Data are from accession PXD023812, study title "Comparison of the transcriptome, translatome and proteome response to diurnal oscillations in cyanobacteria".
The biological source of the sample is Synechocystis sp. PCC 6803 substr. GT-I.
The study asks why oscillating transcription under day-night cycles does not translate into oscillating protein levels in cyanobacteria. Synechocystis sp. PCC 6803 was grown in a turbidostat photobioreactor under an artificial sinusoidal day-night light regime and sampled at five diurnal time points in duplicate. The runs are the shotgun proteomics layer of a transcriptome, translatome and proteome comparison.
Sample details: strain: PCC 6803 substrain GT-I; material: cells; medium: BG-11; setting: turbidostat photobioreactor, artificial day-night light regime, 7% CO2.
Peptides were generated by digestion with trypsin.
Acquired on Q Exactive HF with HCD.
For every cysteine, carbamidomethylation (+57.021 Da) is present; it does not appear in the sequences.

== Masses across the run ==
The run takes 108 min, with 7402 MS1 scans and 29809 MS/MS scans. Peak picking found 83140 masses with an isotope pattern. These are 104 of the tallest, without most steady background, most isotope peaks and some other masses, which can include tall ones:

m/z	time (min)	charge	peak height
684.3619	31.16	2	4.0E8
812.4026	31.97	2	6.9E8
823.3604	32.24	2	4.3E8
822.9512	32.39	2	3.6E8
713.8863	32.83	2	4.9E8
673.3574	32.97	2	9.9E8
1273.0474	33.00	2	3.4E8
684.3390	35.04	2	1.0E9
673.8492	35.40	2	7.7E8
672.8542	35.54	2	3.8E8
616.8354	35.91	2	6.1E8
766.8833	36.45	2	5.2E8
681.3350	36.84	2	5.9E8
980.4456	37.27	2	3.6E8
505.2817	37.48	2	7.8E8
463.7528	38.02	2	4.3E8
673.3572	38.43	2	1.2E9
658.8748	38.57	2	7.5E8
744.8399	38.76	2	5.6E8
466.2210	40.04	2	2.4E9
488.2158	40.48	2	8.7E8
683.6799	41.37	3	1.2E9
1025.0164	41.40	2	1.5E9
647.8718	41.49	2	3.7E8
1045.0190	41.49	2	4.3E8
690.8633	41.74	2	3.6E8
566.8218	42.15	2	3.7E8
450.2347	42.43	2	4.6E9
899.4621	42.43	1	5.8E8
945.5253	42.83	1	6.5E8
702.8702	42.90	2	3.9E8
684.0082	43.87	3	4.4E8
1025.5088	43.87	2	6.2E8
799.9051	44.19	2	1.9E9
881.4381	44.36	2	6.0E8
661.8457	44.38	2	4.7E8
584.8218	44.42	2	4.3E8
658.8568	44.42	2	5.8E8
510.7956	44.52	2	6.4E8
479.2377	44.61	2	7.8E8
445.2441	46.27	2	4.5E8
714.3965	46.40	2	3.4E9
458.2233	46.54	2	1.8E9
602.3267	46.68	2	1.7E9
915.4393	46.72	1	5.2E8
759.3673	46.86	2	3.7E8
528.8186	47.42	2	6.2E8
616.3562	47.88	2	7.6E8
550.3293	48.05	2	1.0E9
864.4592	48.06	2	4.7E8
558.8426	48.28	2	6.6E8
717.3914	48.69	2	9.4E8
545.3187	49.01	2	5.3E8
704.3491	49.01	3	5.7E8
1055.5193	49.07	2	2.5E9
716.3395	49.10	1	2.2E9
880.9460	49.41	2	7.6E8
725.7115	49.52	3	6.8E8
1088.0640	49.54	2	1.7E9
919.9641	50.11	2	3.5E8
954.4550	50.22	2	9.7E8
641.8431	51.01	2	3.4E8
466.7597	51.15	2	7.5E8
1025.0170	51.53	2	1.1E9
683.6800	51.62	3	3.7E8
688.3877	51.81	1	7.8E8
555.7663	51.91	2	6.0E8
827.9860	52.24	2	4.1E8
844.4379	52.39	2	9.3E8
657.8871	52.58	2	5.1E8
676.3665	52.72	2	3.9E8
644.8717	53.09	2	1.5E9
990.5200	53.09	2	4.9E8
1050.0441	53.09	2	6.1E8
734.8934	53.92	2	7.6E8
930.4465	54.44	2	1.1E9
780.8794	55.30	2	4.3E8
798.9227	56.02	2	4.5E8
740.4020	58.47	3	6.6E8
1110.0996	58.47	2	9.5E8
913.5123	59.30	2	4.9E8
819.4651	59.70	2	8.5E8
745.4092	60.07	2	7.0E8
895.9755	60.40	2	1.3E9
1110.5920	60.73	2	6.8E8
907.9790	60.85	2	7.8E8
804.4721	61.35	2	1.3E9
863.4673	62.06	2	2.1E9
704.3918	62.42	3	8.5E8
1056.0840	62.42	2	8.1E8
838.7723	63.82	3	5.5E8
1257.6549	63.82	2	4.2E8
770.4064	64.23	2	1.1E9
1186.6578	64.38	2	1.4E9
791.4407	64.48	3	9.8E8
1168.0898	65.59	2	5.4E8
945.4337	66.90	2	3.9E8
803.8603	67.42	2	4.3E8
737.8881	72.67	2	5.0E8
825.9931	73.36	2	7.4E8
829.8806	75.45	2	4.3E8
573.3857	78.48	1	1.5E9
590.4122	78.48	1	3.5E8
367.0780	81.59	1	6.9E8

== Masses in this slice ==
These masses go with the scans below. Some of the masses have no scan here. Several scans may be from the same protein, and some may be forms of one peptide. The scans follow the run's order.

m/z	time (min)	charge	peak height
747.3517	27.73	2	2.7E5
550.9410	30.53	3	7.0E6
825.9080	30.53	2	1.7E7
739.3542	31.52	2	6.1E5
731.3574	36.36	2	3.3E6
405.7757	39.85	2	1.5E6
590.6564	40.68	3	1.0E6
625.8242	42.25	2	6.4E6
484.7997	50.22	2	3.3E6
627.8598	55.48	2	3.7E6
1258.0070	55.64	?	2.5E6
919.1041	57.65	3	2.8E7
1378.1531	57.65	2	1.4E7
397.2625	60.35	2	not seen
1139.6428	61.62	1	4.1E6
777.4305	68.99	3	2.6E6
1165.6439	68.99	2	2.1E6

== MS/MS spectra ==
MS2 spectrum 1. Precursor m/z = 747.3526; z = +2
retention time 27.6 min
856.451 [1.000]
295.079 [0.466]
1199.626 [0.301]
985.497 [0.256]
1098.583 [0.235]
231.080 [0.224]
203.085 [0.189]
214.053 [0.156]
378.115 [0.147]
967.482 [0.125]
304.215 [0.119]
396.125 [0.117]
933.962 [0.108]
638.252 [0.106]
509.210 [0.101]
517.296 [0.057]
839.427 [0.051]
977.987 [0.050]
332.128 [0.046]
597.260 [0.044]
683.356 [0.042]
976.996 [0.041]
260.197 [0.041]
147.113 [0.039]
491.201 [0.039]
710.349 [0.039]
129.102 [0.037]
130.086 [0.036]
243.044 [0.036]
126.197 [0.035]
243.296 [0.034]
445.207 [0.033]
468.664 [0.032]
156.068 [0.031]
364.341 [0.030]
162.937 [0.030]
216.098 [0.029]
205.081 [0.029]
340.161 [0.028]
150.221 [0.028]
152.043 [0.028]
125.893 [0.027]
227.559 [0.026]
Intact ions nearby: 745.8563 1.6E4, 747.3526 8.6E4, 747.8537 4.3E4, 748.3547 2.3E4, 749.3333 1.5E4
Peak annotations: y1 (147.11), y2 (260.20), y4 (517.30), y7 (856.45), y8 (985.50), y9 (1098.58), y10 (1199.63), b2 (295.08), b3 (396.13), b4 (509.21), b5 (638.25), y1-H2O (129.10), y1-NH3 (130.09), y7-NH3 (839.43), y8-H2O (967.48), b2-CH4SO (231.08), b3-CH4SO (332.13), b3-H2O (378.12), b4-H2O (491.20), int PNQ (340.16), int PNQEQ (597.26), int PNQEQL (710.35)
Peptide call: M(ox)M(ox)TLEPNQEQLK, very high, 99%

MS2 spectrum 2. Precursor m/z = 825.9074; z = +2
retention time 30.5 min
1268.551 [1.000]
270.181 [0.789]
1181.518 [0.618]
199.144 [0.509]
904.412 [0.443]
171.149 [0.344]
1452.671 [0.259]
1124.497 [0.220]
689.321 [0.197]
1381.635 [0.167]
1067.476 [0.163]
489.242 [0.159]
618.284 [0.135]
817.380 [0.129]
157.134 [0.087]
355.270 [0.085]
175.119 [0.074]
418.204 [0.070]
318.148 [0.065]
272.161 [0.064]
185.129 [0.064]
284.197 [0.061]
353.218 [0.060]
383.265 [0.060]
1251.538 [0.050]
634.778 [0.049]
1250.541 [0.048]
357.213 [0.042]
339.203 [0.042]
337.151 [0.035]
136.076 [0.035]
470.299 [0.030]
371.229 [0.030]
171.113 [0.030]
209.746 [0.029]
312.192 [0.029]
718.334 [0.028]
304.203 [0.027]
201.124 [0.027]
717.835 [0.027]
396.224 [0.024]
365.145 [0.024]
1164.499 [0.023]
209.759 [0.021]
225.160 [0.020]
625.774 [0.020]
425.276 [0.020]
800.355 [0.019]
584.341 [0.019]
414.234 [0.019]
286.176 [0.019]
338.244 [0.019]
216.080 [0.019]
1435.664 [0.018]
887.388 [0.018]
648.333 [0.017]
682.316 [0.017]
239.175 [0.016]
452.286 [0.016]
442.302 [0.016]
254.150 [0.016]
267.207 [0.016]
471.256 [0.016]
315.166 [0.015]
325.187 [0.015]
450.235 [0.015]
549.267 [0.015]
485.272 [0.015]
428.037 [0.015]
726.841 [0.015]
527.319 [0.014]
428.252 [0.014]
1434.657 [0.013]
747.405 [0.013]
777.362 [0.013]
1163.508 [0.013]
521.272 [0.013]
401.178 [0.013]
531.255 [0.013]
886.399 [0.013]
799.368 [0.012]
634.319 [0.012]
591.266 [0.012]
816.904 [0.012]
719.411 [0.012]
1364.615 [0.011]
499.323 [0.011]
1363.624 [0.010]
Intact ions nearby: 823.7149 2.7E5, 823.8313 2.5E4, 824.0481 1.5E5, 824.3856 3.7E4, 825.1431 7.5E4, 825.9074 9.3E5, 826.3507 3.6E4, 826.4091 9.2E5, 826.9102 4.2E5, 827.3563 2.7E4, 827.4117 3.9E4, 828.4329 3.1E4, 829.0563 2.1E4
Peak annotations: y1 (175.12), y3 (418.20), y4 (489.24), y5 (618.28), y6 (689.32), y7 (817.38), y8 (904.41), y9 (1067.48), y10 (1124.50), y11 (1181.52), y11++ (591.27), y12 (1268.55), y12++ (634.78), y13 (1381.64), y14 (1452.67), y14++ (726.84), b2 (199.14), b3 (270.18), b4 (383.27), b5 (470.30), b6 (527.32), b7 (584.34), b8 (747.41), y3-NH3 (401.18), y7-H2O (799.37), y7-NH3 (800.36), y8-H2O (886.40), y8-NH3 (887.39), y11-H2O (1163.51), y11-NH3 (1164.50), y12-H2O (1250.54), y12-H2O++ (625.77), y13-H2O (1363.62), y13-NH3 (1364.62), y13-H2O++ (682.32), y14-H2O (1434.66), y14-H2O++ (717.84), b5-H2O (452.29), a2 (171.15), a4 (355.27), a5 (442.30), a6 (499.32), a8 (719.41), p-H2O++ (816.90), int AL-CO (157.13), int VA (171.11), int AL (185.13), int LS (201.12), int ALS-H2O (254.15), int ALS (272.16), int VAL (284.20), int LSGG (315.17), int SGGY (365.15), int VALS (371.23), immonium Y (136.08), y14-H2O++ isotope (718.33), y12-H2O isotope (1251.54), y14-H2O isotope (1435.66)
Peptide call: VVALSGGYSQAEANER, very high, 99%

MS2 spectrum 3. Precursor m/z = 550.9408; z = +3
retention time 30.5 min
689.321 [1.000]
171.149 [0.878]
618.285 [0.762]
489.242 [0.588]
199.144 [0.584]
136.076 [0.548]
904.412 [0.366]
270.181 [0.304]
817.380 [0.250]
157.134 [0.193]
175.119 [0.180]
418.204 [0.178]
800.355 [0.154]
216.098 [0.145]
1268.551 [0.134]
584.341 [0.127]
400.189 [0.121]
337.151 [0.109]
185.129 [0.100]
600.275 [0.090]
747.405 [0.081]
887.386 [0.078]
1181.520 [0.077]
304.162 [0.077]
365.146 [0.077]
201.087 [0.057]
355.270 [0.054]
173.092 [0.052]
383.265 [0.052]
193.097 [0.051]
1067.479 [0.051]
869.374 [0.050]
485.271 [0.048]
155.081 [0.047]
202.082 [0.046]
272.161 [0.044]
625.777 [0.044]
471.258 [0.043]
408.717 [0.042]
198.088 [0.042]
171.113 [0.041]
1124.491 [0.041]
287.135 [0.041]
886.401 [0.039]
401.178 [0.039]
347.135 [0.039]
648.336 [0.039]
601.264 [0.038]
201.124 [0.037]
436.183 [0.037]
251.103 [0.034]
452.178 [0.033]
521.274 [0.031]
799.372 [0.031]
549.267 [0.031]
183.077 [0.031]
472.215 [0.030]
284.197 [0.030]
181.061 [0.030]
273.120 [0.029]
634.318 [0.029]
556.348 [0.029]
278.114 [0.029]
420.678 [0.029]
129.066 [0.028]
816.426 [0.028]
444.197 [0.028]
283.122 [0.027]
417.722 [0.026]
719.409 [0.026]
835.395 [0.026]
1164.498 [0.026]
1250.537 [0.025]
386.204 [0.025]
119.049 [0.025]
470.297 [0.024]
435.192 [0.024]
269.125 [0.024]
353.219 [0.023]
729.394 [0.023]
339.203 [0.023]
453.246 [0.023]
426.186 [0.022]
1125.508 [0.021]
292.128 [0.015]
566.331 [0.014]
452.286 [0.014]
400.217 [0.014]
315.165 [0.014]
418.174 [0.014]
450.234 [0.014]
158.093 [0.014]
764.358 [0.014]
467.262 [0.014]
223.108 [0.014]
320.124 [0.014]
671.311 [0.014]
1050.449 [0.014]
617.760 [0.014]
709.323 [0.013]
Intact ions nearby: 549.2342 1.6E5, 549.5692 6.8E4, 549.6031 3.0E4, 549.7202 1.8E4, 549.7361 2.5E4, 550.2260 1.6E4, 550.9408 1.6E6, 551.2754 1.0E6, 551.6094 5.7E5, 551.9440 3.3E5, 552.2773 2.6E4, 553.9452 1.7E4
Same neutral mass as scan 2, at another charge and at about the same time. Shared peaks include scan 2's y5, y6, y7, y8, y9, y10, y11 and y12.
Peak annotations: y1 (175.12), y2 (304.16), y3 (418.20), y4 (489.24), y5 (618.29), y6 (689.32), y7 (817.38), y8 (904.41), y9 (1067.48), y10 (1124.49), y11 (1181.52), y12 (1268.55), b2 (199.14), b3 (270.18), b4 (383.27), b5 (470.30), b7 (584.34), b8 (747.41), y1-NH3 (158.09), y2-NH3 (287.14), y3-NH3 (401.18), y4-NH3 (472.22), y5-H2O (600.28), y6-H2O (671.31), y7-H2O (799.37), y7-NH3 (800.36), y8-H2O (886.40), y8-NH3 (887.39), y8-NH3++ (444.20), y9-NH3 (1050.45), y11-NH3 (1164.50), y12-H2O (1250.54), y12-H2O++ (625.78), b5-H2O (452.29), b7-H2O (566.33), b8-H2O (729.39), b9-H2O (816.43), a2 (171.15), a4 (355.27), a7 (556.35), a8 (719.41), int AL-CO (157.13), int VA (171.11), int AE-CO (173.09), int AE-H2O (183.08), int AL (185.13), int SQ-H2O (198.09), int AE (201.09), int LS (201.12), int SGG (202.08), int SQ (216.10), int YS-CO (223.11), int YS (251.10), int ALS (272.16), int GGY (278.11), int VAL (284.20), int LSGG (315.17), int SGGY (365.15), int GYSQ (436.18), immonium Y (136.08)
Peptide call: VVALSGGYSQAEANER, very high, 99%

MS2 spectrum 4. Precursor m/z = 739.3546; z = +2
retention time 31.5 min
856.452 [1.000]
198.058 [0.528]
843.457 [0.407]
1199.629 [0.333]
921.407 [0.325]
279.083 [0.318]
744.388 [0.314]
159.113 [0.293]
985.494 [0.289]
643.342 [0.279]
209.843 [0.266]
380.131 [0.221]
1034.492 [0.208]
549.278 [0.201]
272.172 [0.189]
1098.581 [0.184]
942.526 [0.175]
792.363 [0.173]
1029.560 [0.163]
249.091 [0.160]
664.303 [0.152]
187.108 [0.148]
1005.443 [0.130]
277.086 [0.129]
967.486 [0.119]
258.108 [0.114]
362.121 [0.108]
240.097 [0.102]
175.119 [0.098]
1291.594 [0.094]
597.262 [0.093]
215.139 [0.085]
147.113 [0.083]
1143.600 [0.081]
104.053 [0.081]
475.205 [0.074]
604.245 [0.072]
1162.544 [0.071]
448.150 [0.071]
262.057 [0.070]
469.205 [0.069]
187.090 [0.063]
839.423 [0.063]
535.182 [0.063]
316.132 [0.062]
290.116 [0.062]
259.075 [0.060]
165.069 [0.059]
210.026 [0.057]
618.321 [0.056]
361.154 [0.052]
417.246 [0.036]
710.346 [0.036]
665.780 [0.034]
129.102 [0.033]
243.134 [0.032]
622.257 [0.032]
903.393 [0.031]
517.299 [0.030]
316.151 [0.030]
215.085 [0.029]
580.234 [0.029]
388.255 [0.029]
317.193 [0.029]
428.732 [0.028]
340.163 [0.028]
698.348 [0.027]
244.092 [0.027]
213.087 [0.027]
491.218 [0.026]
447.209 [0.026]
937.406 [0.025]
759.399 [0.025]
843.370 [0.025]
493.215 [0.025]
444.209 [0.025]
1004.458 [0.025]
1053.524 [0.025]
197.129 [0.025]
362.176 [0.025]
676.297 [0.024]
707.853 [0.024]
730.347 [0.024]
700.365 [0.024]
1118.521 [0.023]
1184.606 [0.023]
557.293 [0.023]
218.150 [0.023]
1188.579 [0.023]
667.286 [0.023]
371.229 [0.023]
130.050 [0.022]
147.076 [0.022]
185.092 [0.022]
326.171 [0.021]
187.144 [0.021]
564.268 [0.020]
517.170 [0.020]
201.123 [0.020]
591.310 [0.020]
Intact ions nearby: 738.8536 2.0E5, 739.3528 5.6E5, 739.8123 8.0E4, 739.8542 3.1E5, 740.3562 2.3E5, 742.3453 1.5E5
Against scan 1, this peptide measures about 16.00 Da lighter. Recurring here: that scan's y1, y4, y7, y8, y9 and y10. Shifted by that mass: that scan's b2 to 279.08, b3 to 380.13, b4 to 493.22, b5 to 622.26.
Peak annotations: y1 (147.11), y3 (388.26), y4 (517.30), y6 (759.40), y7 (856.45), y7++ (428.73), y8 (985.49), y9 (1098.58), y10 (1199.63), b2 (279.08), b3 (380.13), b4 (493.22), b5 (622.26), y1-H2O (129.10), y3-NH3 (371.23), y7-NH3 (839.42), y8-H2O (967.49), y10-H2O++ (591.31), b2-CH4SO (215.09), b3-CH4SO (316.13), b3-H2O (362.12), b4-H2O (475.21), b5-H2O (604.25), p-H2O++ (730.35), int PNQ (340.16), int M(ox)TL (362.18), int EPNQ (469.21), int M(ox)TLE (491.22), int PNQEQ (597.26), int PNQEQL (710.35), immonium M (104.05)
Peptide call: MM(ox)TLEPNQEQLK, low, 55% or M(ox)MTLEPNQEQLK, low, 45%
Localization is not certain.
Probable co-eluting peptide: M(ox)EGNSVVTPEIER [z=2] - y1 (175.12), b2 (277.09), y3 (417.25), b4 (448.15), b5 (535.18), y5 (643.34), y6 (744.39), y7 (843.46), y8 (942.53), y9 (1029.56), y10 (1143.60)

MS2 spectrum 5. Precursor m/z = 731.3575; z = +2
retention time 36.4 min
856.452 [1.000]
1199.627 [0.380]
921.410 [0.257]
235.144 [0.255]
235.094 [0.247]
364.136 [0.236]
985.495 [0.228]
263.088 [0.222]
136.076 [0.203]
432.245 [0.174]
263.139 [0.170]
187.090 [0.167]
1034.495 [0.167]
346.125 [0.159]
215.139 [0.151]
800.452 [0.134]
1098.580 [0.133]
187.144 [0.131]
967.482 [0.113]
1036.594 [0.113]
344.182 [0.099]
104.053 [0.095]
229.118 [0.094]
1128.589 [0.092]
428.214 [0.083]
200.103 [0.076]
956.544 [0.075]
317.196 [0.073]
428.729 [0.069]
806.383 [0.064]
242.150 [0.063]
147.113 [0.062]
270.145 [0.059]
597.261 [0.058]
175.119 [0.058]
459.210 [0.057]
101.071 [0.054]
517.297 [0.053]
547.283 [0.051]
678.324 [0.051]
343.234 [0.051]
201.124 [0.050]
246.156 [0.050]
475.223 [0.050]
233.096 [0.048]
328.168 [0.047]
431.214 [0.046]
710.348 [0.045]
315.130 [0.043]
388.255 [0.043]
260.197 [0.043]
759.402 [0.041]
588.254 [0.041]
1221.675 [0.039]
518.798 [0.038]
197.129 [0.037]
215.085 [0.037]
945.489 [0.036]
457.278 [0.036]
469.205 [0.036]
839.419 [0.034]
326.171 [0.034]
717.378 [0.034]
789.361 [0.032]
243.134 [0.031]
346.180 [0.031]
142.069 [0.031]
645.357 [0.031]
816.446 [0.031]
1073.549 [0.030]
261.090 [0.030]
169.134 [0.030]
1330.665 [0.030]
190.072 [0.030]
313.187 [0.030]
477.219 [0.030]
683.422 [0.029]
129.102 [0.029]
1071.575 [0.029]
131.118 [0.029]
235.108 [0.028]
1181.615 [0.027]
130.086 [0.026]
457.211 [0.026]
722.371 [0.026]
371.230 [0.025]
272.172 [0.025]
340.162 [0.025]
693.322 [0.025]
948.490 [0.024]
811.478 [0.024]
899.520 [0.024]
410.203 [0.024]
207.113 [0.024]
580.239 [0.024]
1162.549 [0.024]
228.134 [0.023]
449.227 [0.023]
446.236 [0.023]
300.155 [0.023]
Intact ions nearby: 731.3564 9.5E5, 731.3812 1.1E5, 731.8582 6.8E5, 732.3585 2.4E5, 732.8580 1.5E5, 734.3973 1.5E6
Relative to scan 1, the neutral mass is about 31.99 Da lighter. The peaks in common include that scan's y1, y2, y4, y7, y8, y9 and y10. Shifted by that mass: scan 1's b2 to 263.09, b3 to 364.14, b4 to 477.22.
Peak annotations: y1 (147.11), y2 (260.20), y3 (388.26), y4 (517.30), y5 (645.36), y6 (759.40), y7 (856.45), y7++ (428.73), y8 (985.50), y9 (1098.58), y10 (1199.63), y11 (1330.67), b2 (263.09), b3 (364.14), b4 (477.22), y1-H2O (129.10), y1-NH3 (130.09), y3-NH3 (371.23), y7-NH3 (839.42), y8-H2O (967.48), y10-H2O (1181.62), b3-H2O (346.13), b4-H2O (459.21), b5-H2O (588.25), a2 (235.09), a4 (449.23), int TL-CO (187.14), int TL-H2O (197.13), int MT-H2O (215.09), int TL (215.14), int MT (233.10), int LE (243.13), int TLE-H2O (326.17), int MTL-H2O (328.17), int PNQ (340.16), int TLE (344.18), int MTL (346.18), int EPNQ (469.21), int MTLE (475.22), int PNQEQ (597.26), int PNQEQL (710.35), immonium Q (101.07), immonium M (104.05)
Peptide call: MMTLEPNQEQLK, very high, 99%
Probable co-eluting peptide: LQANPQQGIQLPR [z=2] - y1 (175.12), b2 (242.15), y2 (272.17), b3 (313.19), y6 (683.42), y7 (811.48), y9 (1036.59), y11 (1221.68)

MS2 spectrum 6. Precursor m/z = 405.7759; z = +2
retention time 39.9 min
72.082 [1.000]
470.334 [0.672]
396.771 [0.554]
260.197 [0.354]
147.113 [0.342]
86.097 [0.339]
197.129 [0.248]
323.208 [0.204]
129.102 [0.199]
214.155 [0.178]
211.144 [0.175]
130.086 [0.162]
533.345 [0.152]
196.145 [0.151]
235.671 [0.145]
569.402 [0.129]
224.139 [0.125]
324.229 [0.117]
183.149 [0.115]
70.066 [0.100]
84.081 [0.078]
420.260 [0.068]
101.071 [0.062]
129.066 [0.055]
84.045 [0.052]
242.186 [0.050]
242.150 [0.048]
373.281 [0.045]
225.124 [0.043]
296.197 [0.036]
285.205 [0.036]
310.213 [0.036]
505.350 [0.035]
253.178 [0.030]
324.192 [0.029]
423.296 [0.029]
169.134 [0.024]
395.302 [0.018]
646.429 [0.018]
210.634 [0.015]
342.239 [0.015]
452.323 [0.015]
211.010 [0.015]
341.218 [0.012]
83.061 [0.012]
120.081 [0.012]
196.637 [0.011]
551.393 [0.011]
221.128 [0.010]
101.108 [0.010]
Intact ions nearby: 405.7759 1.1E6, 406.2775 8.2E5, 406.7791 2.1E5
Peak annotations: y1 (147.11), y2 (260.20), y3 (373.28), y4 (470.33), y4++ (235.67), y5 (569.40), y5++ (285.21), b2 (242.15), b3 (341.22), y1-H2O (129.10), y1-NH3 (130.09), y2-H2O (242.19), y4-H2O (452.32), b2-H2O (224.14), b2-NH3 (225.12), b3-H2O (323.21), b3-NH3 (324.19), b4-H2O (420.26), b5-H2O (533.35), b6-H2O (646.43), a1 (101.07), a2 (214.16), p-H2O++ (396.77), int VP-CO (169.13), int PI-CO (183.15), int VP (197.13), int PI (211.14), int IVP (310.21), int PIL (324.23), int IVPI (423.30), immonium P (70.07), immonium V (72.08), immonium Q-NH3 (84.05), immonium K-NH3 (84.08), immonium L/I (86.10), immonium K (101.11)
Peptide call: QIVPILK, very high, 99%

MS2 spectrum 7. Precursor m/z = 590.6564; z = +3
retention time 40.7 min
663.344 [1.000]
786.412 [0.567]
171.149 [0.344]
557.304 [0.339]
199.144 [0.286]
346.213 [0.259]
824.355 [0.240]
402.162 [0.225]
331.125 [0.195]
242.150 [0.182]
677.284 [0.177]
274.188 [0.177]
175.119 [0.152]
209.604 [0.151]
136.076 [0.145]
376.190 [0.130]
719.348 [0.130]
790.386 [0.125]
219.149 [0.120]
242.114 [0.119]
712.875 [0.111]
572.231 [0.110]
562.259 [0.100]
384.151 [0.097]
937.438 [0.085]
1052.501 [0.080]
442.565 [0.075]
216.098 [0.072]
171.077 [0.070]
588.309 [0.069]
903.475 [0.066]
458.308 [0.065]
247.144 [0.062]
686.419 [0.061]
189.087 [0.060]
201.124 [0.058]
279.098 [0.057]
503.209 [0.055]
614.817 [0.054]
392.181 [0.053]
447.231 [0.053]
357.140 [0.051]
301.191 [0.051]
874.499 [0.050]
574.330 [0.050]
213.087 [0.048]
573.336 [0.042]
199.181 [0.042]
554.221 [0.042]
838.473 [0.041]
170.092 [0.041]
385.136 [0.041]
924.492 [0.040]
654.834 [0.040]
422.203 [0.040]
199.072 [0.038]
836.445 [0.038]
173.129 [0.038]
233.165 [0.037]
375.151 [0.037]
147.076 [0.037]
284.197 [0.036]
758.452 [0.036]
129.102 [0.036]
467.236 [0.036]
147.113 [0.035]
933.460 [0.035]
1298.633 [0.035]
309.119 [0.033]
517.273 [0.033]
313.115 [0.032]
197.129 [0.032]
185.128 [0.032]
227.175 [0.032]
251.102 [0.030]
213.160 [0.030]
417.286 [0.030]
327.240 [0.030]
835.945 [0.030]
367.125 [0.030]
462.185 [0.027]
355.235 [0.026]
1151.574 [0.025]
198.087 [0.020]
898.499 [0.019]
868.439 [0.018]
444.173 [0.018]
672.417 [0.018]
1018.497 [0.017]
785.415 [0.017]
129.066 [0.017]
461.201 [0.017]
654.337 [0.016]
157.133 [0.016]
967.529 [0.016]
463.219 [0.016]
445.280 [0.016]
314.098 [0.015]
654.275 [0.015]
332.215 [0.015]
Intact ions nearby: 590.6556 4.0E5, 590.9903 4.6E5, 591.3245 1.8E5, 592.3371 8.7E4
Peak annotations: y1 (175.12), y2 (274.19), y5 (672.42), y10++ (557.30), y11++ (614.82), y12++ (663.34), y13++ (712.88), y14++ (786.41), y15++ (835.95), b2 (199.14), b3 (346.21), b4 (445.28), y8-NH3 (924.49), y12-H2O++ (654.34), y12-NH3++ (654.83), a2 (171.15), a4 (417.29), int VP (197.13), int PD (213.09), int VF-CO (219.15), int VF (247.14), y15++ isotope (836.45)
Peptide call: VVFVPDTAPGDRLEVR, very high, 99%
Probable co-eluting peptide: YDLAMANIDR [z=2] - b2 (279.10), b3 (392.18), b4 (463.22), y4 (517.27), y5 (588.31), y6 (719.35), y7 (790.39), y8 (903.48), y9 (1018.50)

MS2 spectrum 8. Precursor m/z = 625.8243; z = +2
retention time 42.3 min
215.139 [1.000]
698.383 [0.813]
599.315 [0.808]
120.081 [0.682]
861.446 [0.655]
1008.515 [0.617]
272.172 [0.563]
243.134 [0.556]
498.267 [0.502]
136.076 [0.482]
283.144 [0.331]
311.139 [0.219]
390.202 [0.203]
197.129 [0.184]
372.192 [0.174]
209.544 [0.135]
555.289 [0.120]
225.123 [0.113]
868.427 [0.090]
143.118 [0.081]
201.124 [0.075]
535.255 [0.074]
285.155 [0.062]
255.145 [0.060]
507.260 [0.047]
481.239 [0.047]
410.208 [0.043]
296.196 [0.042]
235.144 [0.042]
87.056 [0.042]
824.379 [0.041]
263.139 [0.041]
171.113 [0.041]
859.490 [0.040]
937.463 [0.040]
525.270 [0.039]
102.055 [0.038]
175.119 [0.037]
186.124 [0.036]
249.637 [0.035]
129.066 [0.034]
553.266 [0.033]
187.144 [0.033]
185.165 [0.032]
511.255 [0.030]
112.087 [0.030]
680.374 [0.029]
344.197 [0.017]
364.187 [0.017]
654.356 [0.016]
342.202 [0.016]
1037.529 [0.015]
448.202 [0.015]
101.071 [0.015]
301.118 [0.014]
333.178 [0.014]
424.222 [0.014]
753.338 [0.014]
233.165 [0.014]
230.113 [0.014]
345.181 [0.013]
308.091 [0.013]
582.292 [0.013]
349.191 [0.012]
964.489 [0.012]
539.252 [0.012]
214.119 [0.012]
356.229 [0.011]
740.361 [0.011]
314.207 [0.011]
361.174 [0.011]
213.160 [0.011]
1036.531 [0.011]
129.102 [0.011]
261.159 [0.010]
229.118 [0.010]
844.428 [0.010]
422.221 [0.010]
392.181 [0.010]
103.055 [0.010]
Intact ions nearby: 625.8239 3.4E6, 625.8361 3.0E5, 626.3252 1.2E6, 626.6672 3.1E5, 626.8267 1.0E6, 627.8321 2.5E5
Peak annotations: y1 (175.12), y2 (272.17), y4 (498.27), y5 (599.32), y6 (698.38), y7 (861.45), y8 (1008.52), b2 (243.13), b3 (390.20), b4 (553.27), y2-NH3 (255.15), y4-NH3 (481.24), y5-NH3 (582.29), y6-H2O (680.37), y7-NH3 (844.43), y7-H2O++ (422.22), b2-H2O (225.12), b3-H2O (372.19), b4-H2O (535.26), a1 (102.06), a2 (215.14), a4 (525.27), int VT (201.12), int IF-CO (233.17), int YV-CO (235.14), int IF (261.16), int YV (263.14), int FY-CO (283.14), int FY (311.14), int YVT (364.19), int FYV (410.21), int IFY (424.22), int FYVT (511.26), immonium R-NH3 (112.09), immonium F (120.08), immonium Y (136.08)
Peptide call: EIFYVTPEPR, very high, 99%

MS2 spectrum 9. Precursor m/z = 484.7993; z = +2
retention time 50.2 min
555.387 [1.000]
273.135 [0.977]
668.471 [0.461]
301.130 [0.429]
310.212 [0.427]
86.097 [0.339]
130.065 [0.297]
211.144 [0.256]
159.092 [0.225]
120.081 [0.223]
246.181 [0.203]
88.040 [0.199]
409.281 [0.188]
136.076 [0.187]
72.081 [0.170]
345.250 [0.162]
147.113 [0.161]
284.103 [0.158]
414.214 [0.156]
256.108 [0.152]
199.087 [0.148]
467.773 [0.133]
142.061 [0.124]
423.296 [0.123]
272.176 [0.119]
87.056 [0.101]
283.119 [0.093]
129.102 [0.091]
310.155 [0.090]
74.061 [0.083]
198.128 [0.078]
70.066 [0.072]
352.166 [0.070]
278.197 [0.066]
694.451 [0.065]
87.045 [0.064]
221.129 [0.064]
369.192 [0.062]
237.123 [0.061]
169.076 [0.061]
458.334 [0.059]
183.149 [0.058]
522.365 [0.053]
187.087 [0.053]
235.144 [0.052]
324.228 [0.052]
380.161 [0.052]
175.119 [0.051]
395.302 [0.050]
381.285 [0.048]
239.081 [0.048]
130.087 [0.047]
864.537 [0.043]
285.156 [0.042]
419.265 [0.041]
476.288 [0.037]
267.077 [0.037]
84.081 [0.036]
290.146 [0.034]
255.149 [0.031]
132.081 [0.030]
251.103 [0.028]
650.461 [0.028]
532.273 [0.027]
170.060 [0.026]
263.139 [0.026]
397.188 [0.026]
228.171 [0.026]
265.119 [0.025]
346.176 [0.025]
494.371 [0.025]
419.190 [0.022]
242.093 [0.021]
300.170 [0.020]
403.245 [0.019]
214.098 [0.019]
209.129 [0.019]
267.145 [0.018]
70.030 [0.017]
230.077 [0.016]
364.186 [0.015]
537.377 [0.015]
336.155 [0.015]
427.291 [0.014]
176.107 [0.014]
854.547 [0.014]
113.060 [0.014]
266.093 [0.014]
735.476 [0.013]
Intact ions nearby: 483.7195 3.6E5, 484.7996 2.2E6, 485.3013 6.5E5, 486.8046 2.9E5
Peak annotations: y1 (147.11), y2 (246.18), y3 (345.25), y4 (458.33), y5 (555.39), y5++ (278.20), y6 (668.47), y7 (854.55), b2 (301.13), b3 (414.21), y1-H2O (129.10), y1-NH3 (130.09), y2-H2O (228.17), y7-NH3++ (419.27), b2-H2O (283.12), b2-NH3 (284.10), b3-NH3 (397.19), a1 (87.06), a2 (273.14), p-NH3++ (476.29), int IP-CO (183.15), int IP (211.14), int WI-CO (272.18), int WI (300.17), int PLV (310.21), int IPL (324.23), int PLVV (409.28), int IPLV (423.30), immonium P (70.07), immonium V (72.08), immonium K-NH3 (84.08), immonium L/I (86.10), immonium W (159.09)
Peptide call: NWIPLVVK, very high, 99%

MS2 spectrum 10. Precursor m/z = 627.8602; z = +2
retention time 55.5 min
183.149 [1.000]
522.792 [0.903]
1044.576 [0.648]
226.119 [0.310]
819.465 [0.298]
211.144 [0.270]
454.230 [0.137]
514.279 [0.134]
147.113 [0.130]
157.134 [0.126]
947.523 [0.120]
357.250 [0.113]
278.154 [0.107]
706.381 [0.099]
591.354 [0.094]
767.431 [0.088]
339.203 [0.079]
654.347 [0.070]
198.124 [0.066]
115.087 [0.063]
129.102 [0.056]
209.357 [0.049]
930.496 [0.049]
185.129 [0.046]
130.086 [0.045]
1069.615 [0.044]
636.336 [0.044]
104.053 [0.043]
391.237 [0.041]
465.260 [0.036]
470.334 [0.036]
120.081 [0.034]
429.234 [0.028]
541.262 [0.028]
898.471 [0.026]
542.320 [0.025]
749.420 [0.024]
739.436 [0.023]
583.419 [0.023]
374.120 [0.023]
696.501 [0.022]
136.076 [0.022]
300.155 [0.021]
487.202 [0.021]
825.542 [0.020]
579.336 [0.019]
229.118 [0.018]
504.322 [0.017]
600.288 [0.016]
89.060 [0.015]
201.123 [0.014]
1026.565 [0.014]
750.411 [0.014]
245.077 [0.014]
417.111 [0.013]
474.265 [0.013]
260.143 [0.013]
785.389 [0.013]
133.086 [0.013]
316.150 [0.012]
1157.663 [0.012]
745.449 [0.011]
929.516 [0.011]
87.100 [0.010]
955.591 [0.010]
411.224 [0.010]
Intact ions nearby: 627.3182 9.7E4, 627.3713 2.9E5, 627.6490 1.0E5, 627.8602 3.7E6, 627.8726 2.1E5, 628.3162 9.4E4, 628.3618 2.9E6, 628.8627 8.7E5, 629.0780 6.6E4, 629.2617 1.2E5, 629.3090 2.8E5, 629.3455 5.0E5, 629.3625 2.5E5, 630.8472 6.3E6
Peak annotations: y1 (147.11), y2 (278.15), y3 (391.24), y4 (504.32), y5 (591.35), y6 (706.38), y7 (819.47), y8 (947.52), y8++ (474.27), y9 (1044.58), y9++ (522.79), y10 (1157.66), y10++ (579.34), b2 (211.14), y1-H2O (129.10), y1-NH3 (130.09), y2-H2O (260.14), y8-H2O (929.52), y8-NH3 (930.50), y8-H2O++ (465.26), y9-H2O (1026.57), y9-NH3++ (514.28), a2 (183.15), int PQ-CO (198.12), int SL (201.12), int PQ (226.12), int LD (229.12), int LDS (316.15), int IPQ (339.20), int LDSL (429.23), int PQLD (454.23), int PQLDS (541.26), int PQLDSL (654.35), immonium M (104.05)
Peptide call: PIPQLDSLLMK, very high, 99%

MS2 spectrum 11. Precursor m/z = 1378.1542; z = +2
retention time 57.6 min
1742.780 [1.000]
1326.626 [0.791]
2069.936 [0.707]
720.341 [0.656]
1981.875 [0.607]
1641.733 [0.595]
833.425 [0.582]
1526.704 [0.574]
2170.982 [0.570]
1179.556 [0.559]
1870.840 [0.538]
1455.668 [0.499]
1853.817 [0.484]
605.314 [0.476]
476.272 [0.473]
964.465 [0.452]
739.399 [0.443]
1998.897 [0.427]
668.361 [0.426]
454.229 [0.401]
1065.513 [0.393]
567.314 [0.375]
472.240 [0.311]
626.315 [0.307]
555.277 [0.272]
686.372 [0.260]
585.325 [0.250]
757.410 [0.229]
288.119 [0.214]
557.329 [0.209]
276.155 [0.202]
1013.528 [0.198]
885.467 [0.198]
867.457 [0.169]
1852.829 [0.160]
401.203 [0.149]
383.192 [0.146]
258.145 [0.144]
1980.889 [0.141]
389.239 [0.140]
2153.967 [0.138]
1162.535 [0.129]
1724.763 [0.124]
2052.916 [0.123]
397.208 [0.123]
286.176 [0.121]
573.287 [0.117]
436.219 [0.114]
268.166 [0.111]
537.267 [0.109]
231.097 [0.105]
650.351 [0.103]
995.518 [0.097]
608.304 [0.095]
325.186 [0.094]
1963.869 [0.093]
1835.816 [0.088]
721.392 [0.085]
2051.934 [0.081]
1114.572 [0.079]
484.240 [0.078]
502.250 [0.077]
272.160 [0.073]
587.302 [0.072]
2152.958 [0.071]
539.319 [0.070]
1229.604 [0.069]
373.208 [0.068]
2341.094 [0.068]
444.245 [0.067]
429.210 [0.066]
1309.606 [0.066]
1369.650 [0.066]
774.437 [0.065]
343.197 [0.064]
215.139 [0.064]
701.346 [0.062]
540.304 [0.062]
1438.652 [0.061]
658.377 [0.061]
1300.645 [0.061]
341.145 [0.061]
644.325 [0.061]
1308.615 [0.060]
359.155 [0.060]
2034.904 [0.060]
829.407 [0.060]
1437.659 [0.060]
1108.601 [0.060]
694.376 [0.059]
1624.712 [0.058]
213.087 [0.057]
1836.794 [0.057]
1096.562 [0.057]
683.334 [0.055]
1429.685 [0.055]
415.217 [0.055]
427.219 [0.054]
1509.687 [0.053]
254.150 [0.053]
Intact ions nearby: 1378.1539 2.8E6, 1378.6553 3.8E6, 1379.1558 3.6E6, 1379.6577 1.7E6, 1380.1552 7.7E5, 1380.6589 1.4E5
Peak annotations: y2 (276.16), y3 (389.24), y4 (476.27), y5 (605.31), y6 (720.34), y7 (833.43), y8 (964.47), y9 (1065.51), y10 (1179.56), y11 (1326.63), y12 (1455.67), y13 (1526.70), y14 (1641.73), y15 (1742.78), y16 (1870.84), y17 (1998.90), y18 (2069.94), y19 (2170.98), y21 (2341.09), b3 (286.18), b4 (415.22), b5 (472.24), b6 (585.33), b7 (686.37), b8 (757.41), b9 (885.47), b10 (1013.53), b11 (1114.57), b12 (1229.60), b13 (1300.65), b14 (1429.69), y2-H2O (258.15), y5-H2O (587.30), y10-NH3 (1162.54), y11-H2O (1308.62), y11-NH3 (1309.61), y12-H2O (1437.66), y12-NH3 (1438.65), y13-NH3 (1509.69), y14-NH3 (1624.71), y15-H2O (1724.76), y16-H2O (1852.83), y16-NH3 (1853.82), y17-H2O (1980.89), y17-NH3 (1981.88), y18-H2O (2051.93), y18-NH3 (2052.92), y19-H2O (2152.96), y19-NH3 (2153.97), b3-H2O (268.17), b4-H2O (397.21), b5-H2O (454.23), b6-H2O (567.31), b7-H2O (668.36), b8-H2O (739.40), b9-H2O (867.46), b10-H2O (995.52), b11-H2O (1096.56), a5 (444.25), a6 (557.33), a7 (658.38), p-NH3++ (1369.65), int TE-H2O (213.09), int LT (215.14), int TE (231.10), int GLT-H2O (254.15), int GLT (272.16), int TEG (288.12), int GLTA (343.20), int LTEG (401.20), int TAQQ (429.21)
Peptide call: ALTEGLTAQQTDAEFNTMLDESIEK, very high, 99%

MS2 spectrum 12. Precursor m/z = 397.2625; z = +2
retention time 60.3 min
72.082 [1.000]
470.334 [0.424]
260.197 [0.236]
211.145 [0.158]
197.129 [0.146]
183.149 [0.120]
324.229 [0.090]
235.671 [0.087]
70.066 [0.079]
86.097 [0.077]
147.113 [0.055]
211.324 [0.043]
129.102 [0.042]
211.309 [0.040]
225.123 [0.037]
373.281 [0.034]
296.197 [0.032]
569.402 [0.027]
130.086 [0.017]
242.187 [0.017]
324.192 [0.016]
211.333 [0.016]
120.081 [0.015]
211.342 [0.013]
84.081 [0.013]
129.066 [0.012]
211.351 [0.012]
Relative to scan 6, the neutral mass is about 17.03 Da lighter. Recurring here: scan 6's y1, y2, y3, y4, y4++ and y5. Moved by the same mass: that scan's b2 to 225.12, b3 to 324.19.
Peak annotations: y1 (147.11), y2 (260.20), y3 (373.28), y4 (470.33), y4++ (235.67), y5 (569.40), b2 (225.12), b3 (324.19), y1-H2O (129.10), y1-NH3 (130.09), y2-H2O (242.19), a2 (197.13), a3 (296.20), int PI-CO (183.15), int PI (211.15), int PIL (324.23), immonium P (70.07), immonium V (72.08), immonium K-NH3 (84.08), immonium L/I (86.10)
Peptide call: (pyro)-QIVPILK, very high, 99%

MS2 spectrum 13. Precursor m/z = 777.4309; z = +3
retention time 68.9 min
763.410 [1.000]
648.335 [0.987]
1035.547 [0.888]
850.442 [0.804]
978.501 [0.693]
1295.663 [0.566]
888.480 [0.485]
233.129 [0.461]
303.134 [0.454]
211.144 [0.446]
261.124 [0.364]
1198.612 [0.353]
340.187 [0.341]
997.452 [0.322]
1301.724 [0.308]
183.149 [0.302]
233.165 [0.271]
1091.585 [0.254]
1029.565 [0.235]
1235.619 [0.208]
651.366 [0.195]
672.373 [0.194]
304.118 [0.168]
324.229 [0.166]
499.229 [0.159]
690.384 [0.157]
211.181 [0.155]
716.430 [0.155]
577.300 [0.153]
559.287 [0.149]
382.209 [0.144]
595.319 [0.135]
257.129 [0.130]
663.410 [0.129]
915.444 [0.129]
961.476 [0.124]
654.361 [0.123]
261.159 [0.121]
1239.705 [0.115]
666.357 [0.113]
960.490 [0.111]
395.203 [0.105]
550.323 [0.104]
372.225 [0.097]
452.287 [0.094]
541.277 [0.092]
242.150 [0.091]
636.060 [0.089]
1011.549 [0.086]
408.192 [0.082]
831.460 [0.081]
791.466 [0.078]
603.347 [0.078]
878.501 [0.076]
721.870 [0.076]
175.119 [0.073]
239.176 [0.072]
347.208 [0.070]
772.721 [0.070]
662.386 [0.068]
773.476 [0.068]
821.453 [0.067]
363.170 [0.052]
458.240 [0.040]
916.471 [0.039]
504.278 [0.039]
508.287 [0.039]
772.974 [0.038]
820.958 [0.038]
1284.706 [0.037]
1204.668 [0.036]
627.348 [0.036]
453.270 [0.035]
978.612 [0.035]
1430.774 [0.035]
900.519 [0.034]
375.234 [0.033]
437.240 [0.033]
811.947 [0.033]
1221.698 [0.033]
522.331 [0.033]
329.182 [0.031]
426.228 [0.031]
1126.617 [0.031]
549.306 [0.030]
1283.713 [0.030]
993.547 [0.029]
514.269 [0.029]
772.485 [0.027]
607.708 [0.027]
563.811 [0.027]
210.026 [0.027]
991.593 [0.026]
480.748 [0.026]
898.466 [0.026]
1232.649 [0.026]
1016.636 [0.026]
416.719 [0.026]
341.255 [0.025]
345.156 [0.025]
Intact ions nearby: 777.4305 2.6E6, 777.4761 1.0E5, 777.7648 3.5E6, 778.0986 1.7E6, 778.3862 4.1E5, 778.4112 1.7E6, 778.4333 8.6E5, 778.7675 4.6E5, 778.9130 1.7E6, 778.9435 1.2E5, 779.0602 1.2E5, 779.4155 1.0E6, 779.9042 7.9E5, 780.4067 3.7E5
Peak annotations: y1 (175.12), y3 (395.20), y4 (508.29), y5 (595.32), y6 (666.36), y7 (763.41), y7++ (382.21), y8 (850.44), y9 (978.50), y10 (1091.59), y11 (1204.67), y12 (1301.72), y12++ (651.37), y13 (1430.77), y15++ (820.96), b6 (577.30), b7 (690.38), b9 (900.52), b10 (1029.57), b11 (1126.62), b12 (1239.71), y8-H2O++ (416.72), y9-H2O (960.49), y9-NH3 (961.48), y9-H2O++ (480.75), y12-H2O (1283.71), y12-NH3 (1284.71), y15-H2O++ (811.95), b5-H2O (458.24), b6-H2O (559.29), b7-H2O (672.37), b10-H2O (1011.55), b12-H2O (1221.70), a6 (549.31), a7 (662.39), int LP-CO (183.15), int LP (211.14), int LQ (242.15), int LPL (324.23), int LQS (329.18), int PLE (340.19), int PLEP (437.24), int PLLQ (452.29), int LPLE (453.27), int PLEPL (550.32), int PLEPLL (663.41), y15++ isotope (821.45)
Peptide call: IGGFTTLPLEPLLQSPASLGYR, very high, 99%

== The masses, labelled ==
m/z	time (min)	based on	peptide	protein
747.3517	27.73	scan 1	M(ox)M(ox)TLEPNQEQLK	fda
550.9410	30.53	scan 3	VVALSGGYSQAEANER	fda
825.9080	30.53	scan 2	VVALSGGYSQAEANER	fda
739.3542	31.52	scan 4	MM(ox)TLEPNQEQLK (site uncertain)	fda
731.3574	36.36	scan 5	MMTLEPNQEQLK	fda
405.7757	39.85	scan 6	QIVPILK	fda
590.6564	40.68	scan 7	VVFVPDTAPGDRLEVR	sll1967
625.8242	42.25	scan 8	EIFYVTPEPR	Slr0106 protein (Q55877)
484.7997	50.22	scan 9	NWIPLVVK	Slr0106 protein (Q55877)
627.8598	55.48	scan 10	PIPQLDSLLMK	fda
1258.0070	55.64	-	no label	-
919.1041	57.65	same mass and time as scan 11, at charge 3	ALTEGLTAQQTDAEFNTMLDESIEK	fda
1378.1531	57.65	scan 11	ALTEGLTAQQTDAEFNTMLDESIEK	fda
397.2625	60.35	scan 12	(pyro)-QIVPILK	fda
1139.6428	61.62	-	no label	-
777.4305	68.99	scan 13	IGGFTTLPLEPLLQSPASLGYR	sll1967
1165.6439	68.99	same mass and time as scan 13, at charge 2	IGGFTTLPLEPLLQSPASLGYR	sll1967

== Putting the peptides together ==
- Scans 1, 2, 3, 4, 5, 6, 10, 11 and 12: 5 peptides of Fructose-bisphosphate aldolase class 1 (fda, P74309). These scans cover residues 1-12, 101-107, 124-134, 240-255 and 269-293 of its 300 residues.
- Scans 7 and 13: 2 peptides of Uncharacterized RNA methyltransferase sll1967 (sll1967, P73374). These scans cover residues 40-55 and 117-138 of its 463 residues.
- Scans 8 and 9: 2 peptides of Slr0106 protein (slr0106, Q55877). These scans cover residues 43-50 and 173-182 of its 234 residues.